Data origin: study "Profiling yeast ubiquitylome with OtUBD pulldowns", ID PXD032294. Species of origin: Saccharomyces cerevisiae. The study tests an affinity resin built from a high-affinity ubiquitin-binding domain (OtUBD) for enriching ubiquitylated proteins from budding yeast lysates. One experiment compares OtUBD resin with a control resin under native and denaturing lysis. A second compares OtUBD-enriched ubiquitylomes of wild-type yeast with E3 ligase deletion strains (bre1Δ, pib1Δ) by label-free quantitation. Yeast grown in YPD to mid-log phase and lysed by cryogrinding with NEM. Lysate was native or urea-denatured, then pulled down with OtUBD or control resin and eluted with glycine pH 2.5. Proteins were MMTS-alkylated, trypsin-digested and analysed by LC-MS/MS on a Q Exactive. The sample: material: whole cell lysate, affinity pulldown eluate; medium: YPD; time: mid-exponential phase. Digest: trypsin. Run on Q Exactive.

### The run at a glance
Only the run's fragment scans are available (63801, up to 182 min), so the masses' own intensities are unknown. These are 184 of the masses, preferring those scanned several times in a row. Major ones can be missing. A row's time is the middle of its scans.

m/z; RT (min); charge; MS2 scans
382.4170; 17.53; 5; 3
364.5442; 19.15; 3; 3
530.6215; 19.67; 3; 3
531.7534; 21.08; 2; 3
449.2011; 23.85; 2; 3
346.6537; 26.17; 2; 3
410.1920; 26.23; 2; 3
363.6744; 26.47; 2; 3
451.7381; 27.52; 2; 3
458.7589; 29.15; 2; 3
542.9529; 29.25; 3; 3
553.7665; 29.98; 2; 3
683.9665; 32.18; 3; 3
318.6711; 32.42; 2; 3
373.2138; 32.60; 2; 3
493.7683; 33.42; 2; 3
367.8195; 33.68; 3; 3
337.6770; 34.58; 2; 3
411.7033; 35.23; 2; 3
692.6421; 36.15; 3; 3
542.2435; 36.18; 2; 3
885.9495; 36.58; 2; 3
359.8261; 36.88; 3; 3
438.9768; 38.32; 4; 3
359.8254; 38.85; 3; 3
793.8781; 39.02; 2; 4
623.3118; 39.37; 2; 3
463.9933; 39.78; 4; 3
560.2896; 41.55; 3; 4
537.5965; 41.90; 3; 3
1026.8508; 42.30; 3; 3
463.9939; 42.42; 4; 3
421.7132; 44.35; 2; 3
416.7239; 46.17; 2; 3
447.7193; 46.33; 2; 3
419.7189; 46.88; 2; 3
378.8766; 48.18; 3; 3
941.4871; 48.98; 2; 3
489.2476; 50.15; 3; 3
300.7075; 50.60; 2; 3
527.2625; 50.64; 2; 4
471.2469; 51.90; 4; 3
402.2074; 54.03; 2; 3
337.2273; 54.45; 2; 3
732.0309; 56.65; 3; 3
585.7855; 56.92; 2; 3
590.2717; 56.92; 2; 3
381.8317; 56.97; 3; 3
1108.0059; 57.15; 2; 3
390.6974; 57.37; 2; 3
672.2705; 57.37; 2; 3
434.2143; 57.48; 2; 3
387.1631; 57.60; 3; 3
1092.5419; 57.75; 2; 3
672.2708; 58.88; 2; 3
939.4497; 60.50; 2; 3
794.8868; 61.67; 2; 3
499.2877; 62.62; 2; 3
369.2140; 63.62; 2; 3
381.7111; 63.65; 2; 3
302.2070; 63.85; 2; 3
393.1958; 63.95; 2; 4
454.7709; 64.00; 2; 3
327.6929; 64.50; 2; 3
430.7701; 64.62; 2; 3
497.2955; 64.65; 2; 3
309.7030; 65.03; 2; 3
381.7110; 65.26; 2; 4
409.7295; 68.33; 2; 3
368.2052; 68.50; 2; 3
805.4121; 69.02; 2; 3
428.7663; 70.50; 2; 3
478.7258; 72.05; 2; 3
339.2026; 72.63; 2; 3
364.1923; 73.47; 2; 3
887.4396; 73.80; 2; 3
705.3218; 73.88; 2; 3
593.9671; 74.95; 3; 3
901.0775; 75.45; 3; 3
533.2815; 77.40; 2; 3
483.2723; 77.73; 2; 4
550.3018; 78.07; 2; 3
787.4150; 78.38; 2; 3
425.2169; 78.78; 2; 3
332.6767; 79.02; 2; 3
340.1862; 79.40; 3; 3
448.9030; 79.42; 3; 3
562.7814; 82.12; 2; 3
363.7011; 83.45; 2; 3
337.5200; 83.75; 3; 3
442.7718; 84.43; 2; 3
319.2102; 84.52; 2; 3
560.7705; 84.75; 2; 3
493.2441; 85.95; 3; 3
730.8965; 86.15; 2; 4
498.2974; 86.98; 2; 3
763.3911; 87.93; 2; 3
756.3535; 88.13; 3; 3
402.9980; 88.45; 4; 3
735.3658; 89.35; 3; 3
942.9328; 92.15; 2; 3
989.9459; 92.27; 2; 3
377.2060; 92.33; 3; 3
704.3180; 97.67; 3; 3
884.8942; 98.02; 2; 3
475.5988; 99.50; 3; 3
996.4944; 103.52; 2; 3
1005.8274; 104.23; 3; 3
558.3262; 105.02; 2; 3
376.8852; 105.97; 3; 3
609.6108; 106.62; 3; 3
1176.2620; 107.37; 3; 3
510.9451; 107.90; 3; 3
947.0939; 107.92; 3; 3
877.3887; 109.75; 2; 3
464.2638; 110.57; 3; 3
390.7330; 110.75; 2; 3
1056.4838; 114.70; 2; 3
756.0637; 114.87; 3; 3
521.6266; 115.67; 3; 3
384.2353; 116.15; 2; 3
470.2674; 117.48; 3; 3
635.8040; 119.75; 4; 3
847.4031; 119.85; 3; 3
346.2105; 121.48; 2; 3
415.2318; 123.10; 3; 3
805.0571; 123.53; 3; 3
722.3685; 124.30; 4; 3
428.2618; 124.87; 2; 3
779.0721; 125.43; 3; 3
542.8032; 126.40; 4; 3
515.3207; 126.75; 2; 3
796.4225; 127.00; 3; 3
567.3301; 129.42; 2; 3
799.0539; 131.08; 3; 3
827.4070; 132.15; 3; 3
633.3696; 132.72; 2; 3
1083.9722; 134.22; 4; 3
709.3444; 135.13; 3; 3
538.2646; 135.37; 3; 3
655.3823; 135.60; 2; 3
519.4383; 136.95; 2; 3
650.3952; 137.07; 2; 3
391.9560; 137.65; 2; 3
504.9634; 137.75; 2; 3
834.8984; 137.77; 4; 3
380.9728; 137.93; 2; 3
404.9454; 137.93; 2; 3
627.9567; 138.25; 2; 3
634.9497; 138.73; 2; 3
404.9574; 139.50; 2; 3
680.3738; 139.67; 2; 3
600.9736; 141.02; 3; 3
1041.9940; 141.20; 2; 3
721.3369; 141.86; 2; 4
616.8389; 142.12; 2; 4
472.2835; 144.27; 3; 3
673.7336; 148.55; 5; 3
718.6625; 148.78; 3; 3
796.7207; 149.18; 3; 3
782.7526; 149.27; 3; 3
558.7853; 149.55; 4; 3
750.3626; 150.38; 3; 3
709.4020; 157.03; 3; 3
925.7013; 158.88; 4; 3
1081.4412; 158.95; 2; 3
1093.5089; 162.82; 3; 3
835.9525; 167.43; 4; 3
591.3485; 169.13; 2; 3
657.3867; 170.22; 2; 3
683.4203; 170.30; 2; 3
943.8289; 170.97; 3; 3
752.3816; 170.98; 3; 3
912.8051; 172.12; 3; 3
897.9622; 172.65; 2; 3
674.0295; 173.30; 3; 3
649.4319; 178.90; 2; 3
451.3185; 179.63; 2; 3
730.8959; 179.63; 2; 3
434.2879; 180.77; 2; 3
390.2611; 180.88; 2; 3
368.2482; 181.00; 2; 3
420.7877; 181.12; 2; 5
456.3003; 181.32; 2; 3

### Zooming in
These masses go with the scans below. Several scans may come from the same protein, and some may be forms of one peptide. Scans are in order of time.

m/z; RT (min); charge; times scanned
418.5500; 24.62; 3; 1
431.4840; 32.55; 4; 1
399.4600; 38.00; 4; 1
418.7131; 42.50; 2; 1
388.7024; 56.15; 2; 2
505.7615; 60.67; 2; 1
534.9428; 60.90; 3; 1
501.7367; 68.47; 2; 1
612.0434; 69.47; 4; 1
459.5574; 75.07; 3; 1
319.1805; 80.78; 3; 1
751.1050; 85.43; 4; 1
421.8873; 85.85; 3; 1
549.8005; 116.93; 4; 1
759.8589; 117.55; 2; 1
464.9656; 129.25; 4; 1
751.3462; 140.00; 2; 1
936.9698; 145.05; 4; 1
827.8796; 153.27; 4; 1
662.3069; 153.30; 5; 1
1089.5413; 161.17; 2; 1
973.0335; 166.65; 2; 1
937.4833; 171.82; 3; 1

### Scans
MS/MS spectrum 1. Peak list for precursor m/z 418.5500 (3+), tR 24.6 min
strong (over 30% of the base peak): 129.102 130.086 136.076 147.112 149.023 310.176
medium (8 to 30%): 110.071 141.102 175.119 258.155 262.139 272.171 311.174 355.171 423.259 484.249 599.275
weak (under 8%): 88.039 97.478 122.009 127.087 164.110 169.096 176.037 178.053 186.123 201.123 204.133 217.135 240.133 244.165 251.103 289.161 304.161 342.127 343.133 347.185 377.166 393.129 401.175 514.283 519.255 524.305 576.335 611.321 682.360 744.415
Peak annotations: 147.112 y1, 310.176 y2, 423.259 y3, 524.305 y4, 129.102 b2++, 130.086 y1-NH3, 88.039 imm. D, 136.076 imm. Y
Rank 1: KKENDDTIYK - almost certain, 99%
Protein: Low affinity K(+) transporter 1 (KCH1, P47114)

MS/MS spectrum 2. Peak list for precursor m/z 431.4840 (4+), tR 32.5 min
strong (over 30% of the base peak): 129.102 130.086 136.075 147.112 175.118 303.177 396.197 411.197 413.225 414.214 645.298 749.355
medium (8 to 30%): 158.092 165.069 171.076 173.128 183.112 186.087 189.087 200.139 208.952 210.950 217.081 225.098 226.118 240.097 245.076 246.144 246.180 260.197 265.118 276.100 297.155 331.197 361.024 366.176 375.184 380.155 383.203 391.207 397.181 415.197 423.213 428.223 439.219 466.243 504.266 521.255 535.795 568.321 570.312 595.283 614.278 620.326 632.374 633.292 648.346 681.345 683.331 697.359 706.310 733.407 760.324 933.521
Peak annotations: 147.112 y1, 260.197 y2, 504.266 y4, 733.407 y6, 933.521 y8, 535.795 y9++, 648.346 y11++, 200.139 b2, 428.223 b4, 439.219 b8++, 129.102 y1-H2O, 130.086 y1-NH3, 183.112 b2-NH3, 297.155 b3-NH3, 411.197 b4-NH3, 397.181 int(ANNP), 466.243 int(QHSI)
Rank 1: KANNPQHSITKDEIK - almost certain, 99%
Protein: NADPH dehydrogenase 2 (OYE2, Q03558)

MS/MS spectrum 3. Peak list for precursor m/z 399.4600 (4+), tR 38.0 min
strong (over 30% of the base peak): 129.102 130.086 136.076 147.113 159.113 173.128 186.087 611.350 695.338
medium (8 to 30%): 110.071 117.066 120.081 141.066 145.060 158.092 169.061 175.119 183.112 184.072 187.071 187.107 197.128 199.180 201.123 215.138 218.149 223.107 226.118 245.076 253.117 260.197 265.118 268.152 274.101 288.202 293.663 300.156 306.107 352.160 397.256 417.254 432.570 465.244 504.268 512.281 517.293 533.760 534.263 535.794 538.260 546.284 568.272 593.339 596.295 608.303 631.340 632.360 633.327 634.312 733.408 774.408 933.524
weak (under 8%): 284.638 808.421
Against scan 2, this peptide measures about 128.10 Da lighter. Shared peaks include scan 2's y1, y2, y4, y6, y8 and y9++.
Peak annotations: 147.113 y1, 260.197 y2, 504.268 y4, 632.360 y5, 733.408 y6, 933.524 y8, 535.794 y9++, 432.570 y11+++, 186.087 b2, 546.284 b10++, 129.102 y1-H2O, 130.086 y1-NH3, 169.061 b2-NH3, 158.092 a2, 110.071 imm. H
Rank 1: ANNPQHSITKDEIK - almost certain, 99%
Protein: NADPH dehydrogenase 2 (OYE2, Q03558)

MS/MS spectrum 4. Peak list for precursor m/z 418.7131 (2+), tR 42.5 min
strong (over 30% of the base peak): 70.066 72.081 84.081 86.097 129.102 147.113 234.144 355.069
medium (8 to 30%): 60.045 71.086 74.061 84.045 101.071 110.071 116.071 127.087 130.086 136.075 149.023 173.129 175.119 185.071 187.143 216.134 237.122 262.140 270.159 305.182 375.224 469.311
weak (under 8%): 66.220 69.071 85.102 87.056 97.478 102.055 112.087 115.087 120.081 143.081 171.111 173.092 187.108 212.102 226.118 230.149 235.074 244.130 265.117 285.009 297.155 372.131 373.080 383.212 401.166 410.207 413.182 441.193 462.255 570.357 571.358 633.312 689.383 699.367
Peak annotations: 147.113 y1, 262.140 y2, 375.224 y3, 689.383 y6, 235.074 b2, 129.102 y1-H2O, 130.086 y1-NH3, 244.130 y2-H2O, 60.045 imm. S, 84.081 imm. K-NH3, 86.097 imm. L/I, 87.056 imm. N
Rank 1: M(ox)SNILDK - almost certain, 99%
Protein: Chitin synthase 1 (CHS1, P08004)

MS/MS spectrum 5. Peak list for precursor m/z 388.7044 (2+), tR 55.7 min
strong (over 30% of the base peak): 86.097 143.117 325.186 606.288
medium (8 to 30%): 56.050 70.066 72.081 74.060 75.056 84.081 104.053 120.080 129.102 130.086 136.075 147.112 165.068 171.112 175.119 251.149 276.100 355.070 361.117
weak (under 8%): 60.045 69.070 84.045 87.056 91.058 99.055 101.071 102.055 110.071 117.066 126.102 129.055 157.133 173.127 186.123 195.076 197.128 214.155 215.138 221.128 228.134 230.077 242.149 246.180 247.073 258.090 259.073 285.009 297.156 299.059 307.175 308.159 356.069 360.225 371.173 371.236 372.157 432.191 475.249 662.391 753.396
Peak annotations: 147.112 y1, 246.180 y2, 360.225 y3, 475.249 y4, 606.288 y5, 171.112 b2, 129.102 y1-H2O, 130.086 y1-NH3, 143.117 a2, 230.077 int(DN), 247.073 int(MD), 361.117 int(MDN), 72.081 imm. V, 84.081 imm. K-NH3, 86.097 imm. L/I, 87.056 imm. N, 104.053 imm. M
Rank 1: GIMDNVK - more likely than not, 75%
Protein: Chitin synthase 1 (CHS1, P08004), if the peptide is right

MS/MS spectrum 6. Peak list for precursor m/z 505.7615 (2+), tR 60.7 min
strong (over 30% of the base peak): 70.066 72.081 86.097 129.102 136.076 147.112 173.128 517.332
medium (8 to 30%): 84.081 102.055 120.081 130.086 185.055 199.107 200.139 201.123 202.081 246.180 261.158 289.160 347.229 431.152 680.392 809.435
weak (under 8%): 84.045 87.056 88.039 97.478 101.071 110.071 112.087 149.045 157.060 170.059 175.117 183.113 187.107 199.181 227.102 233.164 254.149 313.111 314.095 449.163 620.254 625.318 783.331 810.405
Peak annotations: 147.112 y1, 246.180 y2, 347.229 y3, 517.332 y5, 680.392 y6, 809.435 y7, 202.081 b2, 129.102 y1-H2O, 130.086 y1-NH3, 185.055 b2-NH3, 313.111 b3-H2O, 314.095 b3-NH3, 173.128 int(TV-CO), 183.113 int(TV-H2O), 201.123 int(TV), 72.081 imm. V, 84.045 imm. E-H2O, 84.081 imm. K-NH3, 86.097 imm. L/I, 87.056 imm. N, 102.055 imm. E, 136.076 imm. Y
Rank 1: SNEYGITVK - almost certain, 99%
Protein: Nuclear protein localization protein 4 (NPL4, P33755)

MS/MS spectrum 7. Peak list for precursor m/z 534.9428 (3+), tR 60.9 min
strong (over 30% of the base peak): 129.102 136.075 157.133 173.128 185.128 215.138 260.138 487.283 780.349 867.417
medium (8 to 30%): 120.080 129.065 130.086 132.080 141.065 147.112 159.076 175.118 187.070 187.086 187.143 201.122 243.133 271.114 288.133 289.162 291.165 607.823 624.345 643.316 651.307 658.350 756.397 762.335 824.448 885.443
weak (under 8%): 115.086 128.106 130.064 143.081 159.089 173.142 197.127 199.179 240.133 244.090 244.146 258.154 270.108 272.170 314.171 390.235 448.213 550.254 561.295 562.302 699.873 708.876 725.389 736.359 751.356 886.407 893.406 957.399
Peak annotations: 147.112 y1, 291.165 y3, 390.235 y4, 487.283 y5, 244.146 y5++, 624.345 y6, 725.389 y7, 824.448 y8, 607.823 y11++, 658.350 y12++, 708.876 y13++, 187.070 b2, 129.102 y1-H2O, 130.086 y1-NH3, 699.873 y13-H2O++, 270.108 b3-H2O, 762.335 b7-NH3, 550.254 b10-NH3++, 159.076 a2, 120.080 imm. F
Rank 1: ADTTFDKVTHPVSGK - almost certain, 99%
Protein: GPI ethanolamine phosphate transferase 1 (MCD4, P36051)

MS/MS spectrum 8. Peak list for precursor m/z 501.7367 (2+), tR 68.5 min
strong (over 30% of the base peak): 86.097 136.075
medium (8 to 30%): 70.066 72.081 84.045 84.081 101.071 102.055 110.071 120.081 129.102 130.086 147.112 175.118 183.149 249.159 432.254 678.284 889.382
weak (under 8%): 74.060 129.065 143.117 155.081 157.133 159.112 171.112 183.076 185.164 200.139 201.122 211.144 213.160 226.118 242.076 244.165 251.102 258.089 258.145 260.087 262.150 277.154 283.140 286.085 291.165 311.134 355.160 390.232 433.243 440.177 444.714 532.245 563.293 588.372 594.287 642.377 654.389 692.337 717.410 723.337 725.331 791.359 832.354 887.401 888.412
Peak annotations: 175.118 y1, 262.150 y2, 432.254 y4, 563.293 y5, 692.337 y6, 183.076 b2, 311.134 b3, 440.177 b4, 84.045 a1, 155.081 a2, 283.140 a3, 258.145 int(GLS), 86.097 imm. L/I, 101.071 imm. Q, 102.055 imm. E
Rank 1: (pyro)-QAQEMGLSR - almost certain, 99%
Protein: Nuclear protein localization protein 4 (NPL4, P33755)

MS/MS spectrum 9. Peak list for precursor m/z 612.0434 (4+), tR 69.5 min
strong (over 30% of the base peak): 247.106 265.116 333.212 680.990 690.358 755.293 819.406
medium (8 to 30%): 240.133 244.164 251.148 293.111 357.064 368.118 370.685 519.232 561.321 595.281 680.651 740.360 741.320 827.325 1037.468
Peak annotations: 333.212 y3, 561.321 y5, 690.358 y6, 819.406 y7, 680.651 y18+++, 293.111 b2, 755.293 b6-H2O, 741.320 b13-NH3++, 265.116 a2, 251.148 int(LH), 368.118 int(HDD)
Rank 1: EYLHDDSRPVNDGKEELDSVK - highly likely, 90%
Protein: Chitin synthase 1 (CHS1, P08004)

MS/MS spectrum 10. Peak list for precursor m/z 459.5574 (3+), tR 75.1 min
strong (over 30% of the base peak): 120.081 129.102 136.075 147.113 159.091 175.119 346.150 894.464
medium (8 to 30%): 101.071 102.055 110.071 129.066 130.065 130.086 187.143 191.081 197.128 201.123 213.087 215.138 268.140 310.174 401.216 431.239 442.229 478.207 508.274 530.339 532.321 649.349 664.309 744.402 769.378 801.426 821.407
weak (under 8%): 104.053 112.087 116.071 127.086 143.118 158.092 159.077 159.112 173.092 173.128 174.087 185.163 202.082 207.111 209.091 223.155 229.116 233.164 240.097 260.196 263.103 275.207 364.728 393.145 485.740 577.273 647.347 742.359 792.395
Peak annotations: 147.113 y1, 275.207 y2, 532.321 y4, 647.347 y5, 744.402 y6, 801.426 y7, 401.216 y7++, 202.082 b2, 129.102 y1-H2O, 130.086 y1-NH3, 485.740 y8-NH3++, 174.087 a2, 159.091 imm. W
Rank 1: NSSTWGPDAWKK - almost certain, 99%
Protein: Chitin synthase 1 (CHS1, P08004)

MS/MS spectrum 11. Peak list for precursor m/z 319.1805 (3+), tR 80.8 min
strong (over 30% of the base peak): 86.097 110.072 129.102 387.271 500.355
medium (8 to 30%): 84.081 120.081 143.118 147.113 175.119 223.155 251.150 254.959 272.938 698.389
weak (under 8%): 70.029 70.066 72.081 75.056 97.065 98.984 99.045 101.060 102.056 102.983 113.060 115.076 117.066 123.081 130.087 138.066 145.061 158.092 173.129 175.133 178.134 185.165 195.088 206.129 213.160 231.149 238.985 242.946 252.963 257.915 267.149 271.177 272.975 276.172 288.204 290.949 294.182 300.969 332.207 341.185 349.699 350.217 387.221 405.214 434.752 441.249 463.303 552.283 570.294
Peak annotations: 147.113 y1, 294.182 y2, 441.249 y3, 570.294 y4, 698.389 y5, 349.699 y5++, 434.752 y7++, 145.061 b2, 405.214 b7++, 129.102 y1-H2O, 130.087 y1-NH3, 276.172 y2-H2O, 552.283 y4-H2O, 341.185 y5-NH3++, 117.066 a2, 84.081 imm. K-NH3, 86.097 imm. L/I, 102.056 imm. E, 120.081 imm. F
Rank 1: SGIKEFFK - almost certain, 99%
Protein: GPI ethanolamine phosphate transferase 1 (MCD4, P36051)

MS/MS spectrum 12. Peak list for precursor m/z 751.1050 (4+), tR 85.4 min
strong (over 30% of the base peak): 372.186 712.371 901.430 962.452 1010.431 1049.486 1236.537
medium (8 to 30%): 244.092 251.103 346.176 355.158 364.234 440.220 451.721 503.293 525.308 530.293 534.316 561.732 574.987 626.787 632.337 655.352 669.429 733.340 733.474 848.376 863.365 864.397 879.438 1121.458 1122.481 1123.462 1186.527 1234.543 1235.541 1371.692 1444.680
Peak annotations: 503.293 y4, 632.337 y5, 962.452 y8, 1049.486 y9, 1186.527 y10, 864.397 y15++, 372.186 b3, 848.376 b7, 355.158 b3-NH3
Rank 1: KNEPSYELQNAHSGLFHSSNEELTNR - highly likely, 90%
Protein: Chitin synthase 1 (CHS1, P08004)

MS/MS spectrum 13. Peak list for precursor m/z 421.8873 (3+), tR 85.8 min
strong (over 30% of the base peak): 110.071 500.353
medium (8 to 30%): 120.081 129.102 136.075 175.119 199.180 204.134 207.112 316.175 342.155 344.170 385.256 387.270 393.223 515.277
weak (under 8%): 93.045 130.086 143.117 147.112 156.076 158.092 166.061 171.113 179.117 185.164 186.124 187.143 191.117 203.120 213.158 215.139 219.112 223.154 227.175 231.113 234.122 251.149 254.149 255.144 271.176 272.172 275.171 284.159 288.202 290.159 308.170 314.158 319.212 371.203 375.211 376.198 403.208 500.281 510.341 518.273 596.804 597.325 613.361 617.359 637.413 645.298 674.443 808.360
Peak annotations: 175.119 y1, 272.172 y2, 385.256 y3, 500.281 y4, 515.277 y8++, 596.804 y9++, 158.092 y1-NH3, 255.144 y2-NH3, 207.112 a2, 120.081 imm. F, 136.075 imm. Y
Rank 1: AYFREPDLPR - almost certain, 99%
Protein: Low affinity K(+) transporter 1 (KCH1, P47114)

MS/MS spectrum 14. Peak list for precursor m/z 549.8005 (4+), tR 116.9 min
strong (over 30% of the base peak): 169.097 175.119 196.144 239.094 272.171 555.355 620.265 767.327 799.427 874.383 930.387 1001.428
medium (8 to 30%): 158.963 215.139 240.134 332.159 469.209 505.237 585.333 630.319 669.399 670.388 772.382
Peak annotations: 175.119 y1, 272.171 y2, 670.388 y6, 799.427 y7, 585.333 y10++, 555.355 b5
Rank 1: IKELAVDEELEKEDGLIPR - highly likely, 90%
Protein: Nuclear protein localization protein 4 (NPL4, P33755)

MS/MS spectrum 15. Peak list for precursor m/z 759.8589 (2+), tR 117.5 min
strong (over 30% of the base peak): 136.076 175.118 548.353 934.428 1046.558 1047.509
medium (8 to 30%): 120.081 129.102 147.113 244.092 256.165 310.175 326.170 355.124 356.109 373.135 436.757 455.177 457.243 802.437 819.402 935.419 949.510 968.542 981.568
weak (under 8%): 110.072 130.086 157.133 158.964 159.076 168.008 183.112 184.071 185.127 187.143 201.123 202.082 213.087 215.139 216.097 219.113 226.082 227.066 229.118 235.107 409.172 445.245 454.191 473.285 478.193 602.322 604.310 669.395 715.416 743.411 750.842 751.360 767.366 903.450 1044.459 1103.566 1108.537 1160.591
Peak annotations: 147.113 y1, 310.175 y2, 457.243 y3, 604.310 y4, 819.402 y6, 934.428 y7, 1047.509 y8, 244.092 b2, 373.135 b3, 129.102 y1-H2O, 130.086 y1-NH3, 226.082 b2-H2O, 227.066 b2-NH3, 355.124 b3-H2O, 356.109 b3-NH3, 454.191 b4-H2O, 455.177 b4-NH3, 1044.459 b9-H2O, 216.097 a2, 201.123 int(EV-CO), 229.118 int(EV), 478.193 int(DSQF), 120.081 imm. F, 136.076 imm. Y
Rank 1: QDEVIDSQFFYK - almost certain, 99%
Protein: GPI ethanolamine phosphate transferase 1 (MCD4, P36051)
Looks chimeric with: TGSNNPFSLENIAR [z=2] - 159.076 b2, 175.118 y1, 473.285 y4, 602.322 y5, 802.437 y7, 949.510 y8, 1046.558 y9

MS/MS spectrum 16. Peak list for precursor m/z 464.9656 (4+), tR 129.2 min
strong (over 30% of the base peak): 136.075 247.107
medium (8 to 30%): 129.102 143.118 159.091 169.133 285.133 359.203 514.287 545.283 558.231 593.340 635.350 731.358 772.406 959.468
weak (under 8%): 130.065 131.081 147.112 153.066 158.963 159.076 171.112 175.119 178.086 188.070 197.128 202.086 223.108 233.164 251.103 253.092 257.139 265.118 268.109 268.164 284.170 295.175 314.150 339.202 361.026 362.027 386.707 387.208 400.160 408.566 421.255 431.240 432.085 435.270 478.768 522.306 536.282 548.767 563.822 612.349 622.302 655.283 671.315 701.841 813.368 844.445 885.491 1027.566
Peak annotations: 147.112 y1, 284.170 y2, 431.240 y3, 545.283 y4, 731.358 y5, 844.445 y6, 959.468 y7, 548.767 y8++, 622.302 y9++, 129.102 y1-H2O, 265.118 a2, 400.160 int(FHD), 136.075 imm. Y, 159.091 imm. W
Rank 1: EYYSAFHDIWNFHK - almost certain, 99%
Protein: Nicotinamidase (PNC1, P53184)

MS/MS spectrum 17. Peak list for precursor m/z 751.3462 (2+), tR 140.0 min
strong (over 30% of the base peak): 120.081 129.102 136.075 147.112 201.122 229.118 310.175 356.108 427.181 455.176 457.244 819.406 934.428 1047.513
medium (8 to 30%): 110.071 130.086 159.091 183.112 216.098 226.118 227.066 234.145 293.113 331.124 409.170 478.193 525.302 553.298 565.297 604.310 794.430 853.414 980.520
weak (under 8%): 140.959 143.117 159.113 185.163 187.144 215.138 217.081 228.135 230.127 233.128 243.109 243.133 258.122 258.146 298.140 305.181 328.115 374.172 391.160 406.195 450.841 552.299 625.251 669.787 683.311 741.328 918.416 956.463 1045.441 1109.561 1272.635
Compared with scan 15, the neutral mass is about 17.03 Da lighter. Recurring here: that scan's y1, y2, y3, y4, y6, y7 and y8. Moved by the same mass: scan 15's b2 to 227.066, b3 to 356.108.
Peak annotations: 147.112 y1, 310.175 y2, 457.244 y3, 604.310 y4, 819.406 y6, 934.428 y7, 1047.513 y8, 227.066 b2, 356.108 b3, 455.176 b4, 1045.441 b9, 129.102 y1-H2O, 130.086 y1-NH3, 328.115 a3, 427.181 a4, 201.122 int(EV-CO), 216.098 int(SQ), 229.118 int(EV), 331.124 int(DSQ), 478.193 int(DSQF), 120.081 imm. F, 136.075 imm. Y
Rank 1: (pyro)-QDEVIDSQFFYK - almost certain, 99%
Protein: GPI ethanolamine phosphate transferase 1 (MCD4, P36051)

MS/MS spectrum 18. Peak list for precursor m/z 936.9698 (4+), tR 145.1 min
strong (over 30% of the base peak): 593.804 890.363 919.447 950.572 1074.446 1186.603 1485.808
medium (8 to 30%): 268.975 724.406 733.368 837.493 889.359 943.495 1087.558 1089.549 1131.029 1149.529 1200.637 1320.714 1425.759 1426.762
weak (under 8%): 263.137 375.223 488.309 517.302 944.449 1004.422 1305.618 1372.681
Peak annotations: 733.368 y6, 919.447 y7, 1089.549 y9, 1186.603 y10, 593.804 y10++, 724.406 b7, 837.493 b8, 950.572 b9, 1485.808 b14, 1320.714 b13-H2O
Rank 1: AQRPGTLIITEGTFPSPQSGGYDNAPGIWSEEQIK - highly likely, 90%
Protein: NADPH dehydrogenase 2 (OYE2, Q03558)

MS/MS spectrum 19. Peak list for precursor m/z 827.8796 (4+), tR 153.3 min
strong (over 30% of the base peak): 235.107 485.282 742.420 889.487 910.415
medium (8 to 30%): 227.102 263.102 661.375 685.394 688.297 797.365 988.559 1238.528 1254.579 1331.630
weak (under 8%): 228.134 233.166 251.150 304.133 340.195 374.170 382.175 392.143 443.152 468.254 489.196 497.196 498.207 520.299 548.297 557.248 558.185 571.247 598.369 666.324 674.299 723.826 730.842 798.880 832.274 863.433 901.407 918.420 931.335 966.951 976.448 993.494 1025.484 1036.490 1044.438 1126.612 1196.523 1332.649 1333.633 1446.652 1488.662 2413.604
Peak annotations: 485.282 y4, 598.369 y5, 685.394 y6, 742.420 y7, 889.487 y8, 988.559 y9, 1333.633 y12, 976.448 y26+++, 235.107 b2, 382.175 b3, 497.196 b4, 1238.528 b11, 688.297 b12++, 1488.662 b13, 468.254 y4-NH3, 227.102 int(PE), 251.150 int(HL), 263.102 int(FD), 340.195 int(PNK), 374.170 int(PEF), 392.143 int(FDE), 661.375 int(PNKAHL)
Rank 1: SFFDESDPNKAHLPEFNGC(triox)HVFGSIPVNR - about even, 40%
Protein: ER-derived vesicles protein ERV41 (ERV41, Q04651), if the peptide is right

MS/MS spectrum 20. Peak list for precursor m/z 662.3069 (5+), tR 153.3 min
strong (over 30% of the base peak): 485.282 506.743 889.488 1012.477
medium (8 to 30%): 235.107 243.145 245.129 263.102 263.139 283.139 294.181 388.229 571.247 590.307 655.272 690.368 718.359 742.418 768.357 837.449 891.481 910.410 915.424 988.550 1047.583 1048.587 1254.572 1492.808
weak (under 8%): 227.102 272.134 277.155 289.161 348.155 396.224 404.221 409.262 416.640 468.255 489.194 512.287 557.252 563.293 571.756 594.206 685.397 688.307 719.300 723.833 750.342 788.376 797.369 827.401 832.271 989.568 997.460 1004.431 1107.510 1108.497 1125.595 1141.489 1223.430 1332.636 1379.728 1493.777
Peak annotations: 289.161 y2, 388.229 y3, 485.282 y4, 243.145 y4++, 685.397 y6, 742.418 y7, 889.488 y8, 988.550 y9, 723.833 y13++, 797.369 y14++, 910.410 y16++, 827.401 y22+++, 235.107 b2, 272.134 y2-NH3, 468.255 y4-NH3, 489.194 int(PEFN(deam))
Rank 1: SFFDESDPNKAHLPEFN(deam)GC(mmts)HVFGSIPVNR - highly likely, 90%
Protein: ER-derived vesicles protein ERV41 (ERV41, Q04651)

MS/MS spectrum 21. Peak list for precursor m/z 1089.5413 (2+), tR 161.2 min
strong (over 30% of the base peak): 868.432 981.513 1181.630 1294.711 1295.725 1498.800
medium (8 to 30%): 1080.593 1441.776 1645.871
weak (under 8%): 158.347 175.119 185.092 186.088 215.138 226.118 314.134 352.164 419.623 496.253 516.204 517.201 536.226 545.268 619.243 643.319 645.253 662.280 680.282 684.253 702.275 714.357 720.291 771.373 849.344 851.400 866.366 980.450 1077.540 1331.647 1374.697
Peak annotations: 175.119 y1, 496.253 y4, 643.319 y5, 714.357 y6, 771.373 y7, 868.432 y8, 981.513 y9, 1080.593 y10, 1181.630 y11, 1294.711 y12, 1441.776 y13, 1498.800 y14, 1645.871 y15, 680.282 b6, 851.400 y8-NH3, 185.092 b2-H2O, 314.134 b3-H2O, 662.280 b6-H2O, 720.291 b7-NH3, 866.366 b8-H2O, 215.138 int(IT), 226.118 int(PGA), 352.164 int(FGF), 1295.725 y12 isotope
Rank 1: TTESNFGFITVLPGAFSAYR - highly likely, 90%
Protein: Chitin synthase 1 (CHS1, P08004)

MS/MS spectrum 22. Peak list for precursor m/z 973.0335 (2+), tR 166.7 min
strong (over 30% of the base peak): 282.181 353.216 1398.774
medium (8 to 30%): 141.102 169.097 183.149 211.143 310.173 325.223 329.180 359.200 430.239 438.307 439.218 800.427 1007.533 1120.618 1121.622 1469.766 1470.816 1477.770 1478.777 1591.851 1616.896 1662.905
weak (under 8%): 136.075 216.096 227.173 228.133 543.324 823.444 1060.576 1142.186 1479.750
Peak annotations: 359.200 y3, 430.239 y4, 543.324 y5, 800.427 y7, 1060.576 y9, 1398.774 y12, 1616.896 y14, 228.133 b2, 329.180 b3, 282.181 int(APL)
Rank 1: INTFAPLQFIQELAPSR - almost certain, 99%
Protein: Uncharacterized oxidoreductase TDA5 (TDA5, Q06417)

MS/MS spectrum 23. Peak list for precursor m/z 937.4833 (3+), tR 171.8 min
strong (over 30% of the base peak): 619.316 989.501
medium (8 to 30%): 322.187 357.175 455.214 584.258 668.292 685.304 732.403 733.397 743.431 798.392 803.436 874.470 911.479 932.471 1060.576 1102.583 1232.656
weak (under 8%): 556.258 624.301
Peak annotations: 322.187 y2, 619.316 y5, 732.403 y6, 803.436 y7, 932.471 y8, 989.501 y9, 1102.583 y10, 685.304 b6, 798.392 b7, 911.479 b8, 1232.656 y22-H2O++, 668.292 b6-NH3, 357.175 int(INE), 455.214 int(PELD)
Rank 1: VNDINEIITPELDEILGEAIPAEFR - highly likely, 90%
Protein: ER-derived vesicles protein ERV41 (ERV41, Q04651)

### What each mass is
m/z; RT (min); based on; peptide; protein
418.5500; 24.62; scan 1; KKENDDTIYK; KCH1
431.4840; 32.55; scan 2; KANNPQHSITKDEIK; OYE2
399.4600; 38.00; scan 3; ANNPQHSITKDEIK; OYE2
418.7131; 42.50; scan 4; M(ox)SNILDK; CHS1
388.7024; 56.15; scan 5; GIMDNVK (uncertain); CHS1, if the peptide is right
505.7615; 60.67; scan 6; SNEYGITVK; NPL4
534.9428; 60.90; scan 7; ADTTFDKVTHPVSGK; MCD4
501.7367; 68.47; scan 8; (pyro)-QAQEMGLSR; NPL4
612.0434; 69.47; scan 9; EYLHDDSRPVNDGKEELDSVK; CHS1
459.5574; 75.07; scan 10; NSSTWGPDAWKK; CHS1
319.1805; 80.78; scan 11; SGIKEFFK; MCD4
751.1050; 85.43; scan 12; KNEPSYELQNAHSGLFHSSNEELTNR; CHS1
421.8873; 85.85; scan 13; AYFREPDLPR; KCH1
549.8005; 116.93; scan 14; IKELAVDEELEKEDGLIPR; NPL4
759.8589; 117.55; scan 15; QDEVIDSQFFYK; MCD4
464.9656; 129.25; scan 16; EYYSAFHDIWNFHK; PNC1
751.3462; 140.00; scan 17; (pyro)-QDEVIDSQFFYK; MCD4
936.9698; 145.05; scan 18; AQRPGTLIITEGTFPSPQSGGYDNAPGIWSEEQIK; OYE2
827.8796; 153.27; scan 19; SFFDESDPNKAHLPEFNGC(triox)HVFGSIPVNR (only a guess); ERV41, if the peptide is right
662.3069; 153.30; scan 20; SFFDESDPNKAHLPEFN(deam)GC(mmts)HVFGSIPVNR; ERV41
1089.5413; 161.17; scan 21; TTESNFGFITVLPGAFSAYR; CHS1
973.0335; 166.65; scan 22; INTFAPLQFIQELAPSR; TDA5
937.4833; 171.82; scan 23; VNDINEIITPELDEILGEAIPAEFR; ERV41

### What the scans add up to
- Scans 1 and 13: 2 peptides of Low affinity K(+) transporter 1 (KCH1, P47114). These scans cover residues 276-285 and 474-483 of its 497 residues.
- Scans 2, 3 and 18: 3 peptides of NADPH dehydrogenase 2 (OYE2, Q03558). These scans cover residues 62-96 and 154-168 of its 400 residues.
- Scans 4, 9, 10, 12 and 21: 5 peptides of Chitin synthase 1 (CHS1, P08004). These scans cover residues 17-42, 281-301, 481-492 and 656-682 of its 1131 residues. Scan 5 may belong here too.
- Scans 6, 8 and 14: 3 peptides of Nuclear protein localization protein 4 (NPL4, P33755). These scans cover residues 113-131, 313-321 and 442-450 of its 580 residues.
- Scans 7, 11, 15 and 17: 3 peptides of GPI ethanolamine phosphate transferase 1 (MCD4, P36051). These scans cover residues 61-75, 383-394 and 540-547 of its 919 residues.
- Scans 20 and 23: 2 peptides of ER-derived vesicles protein ERV41 (ERV41, Q04651). These scans cover residues 113-137 and 144-172 of its 352 residues. Scan 19 may belong here too.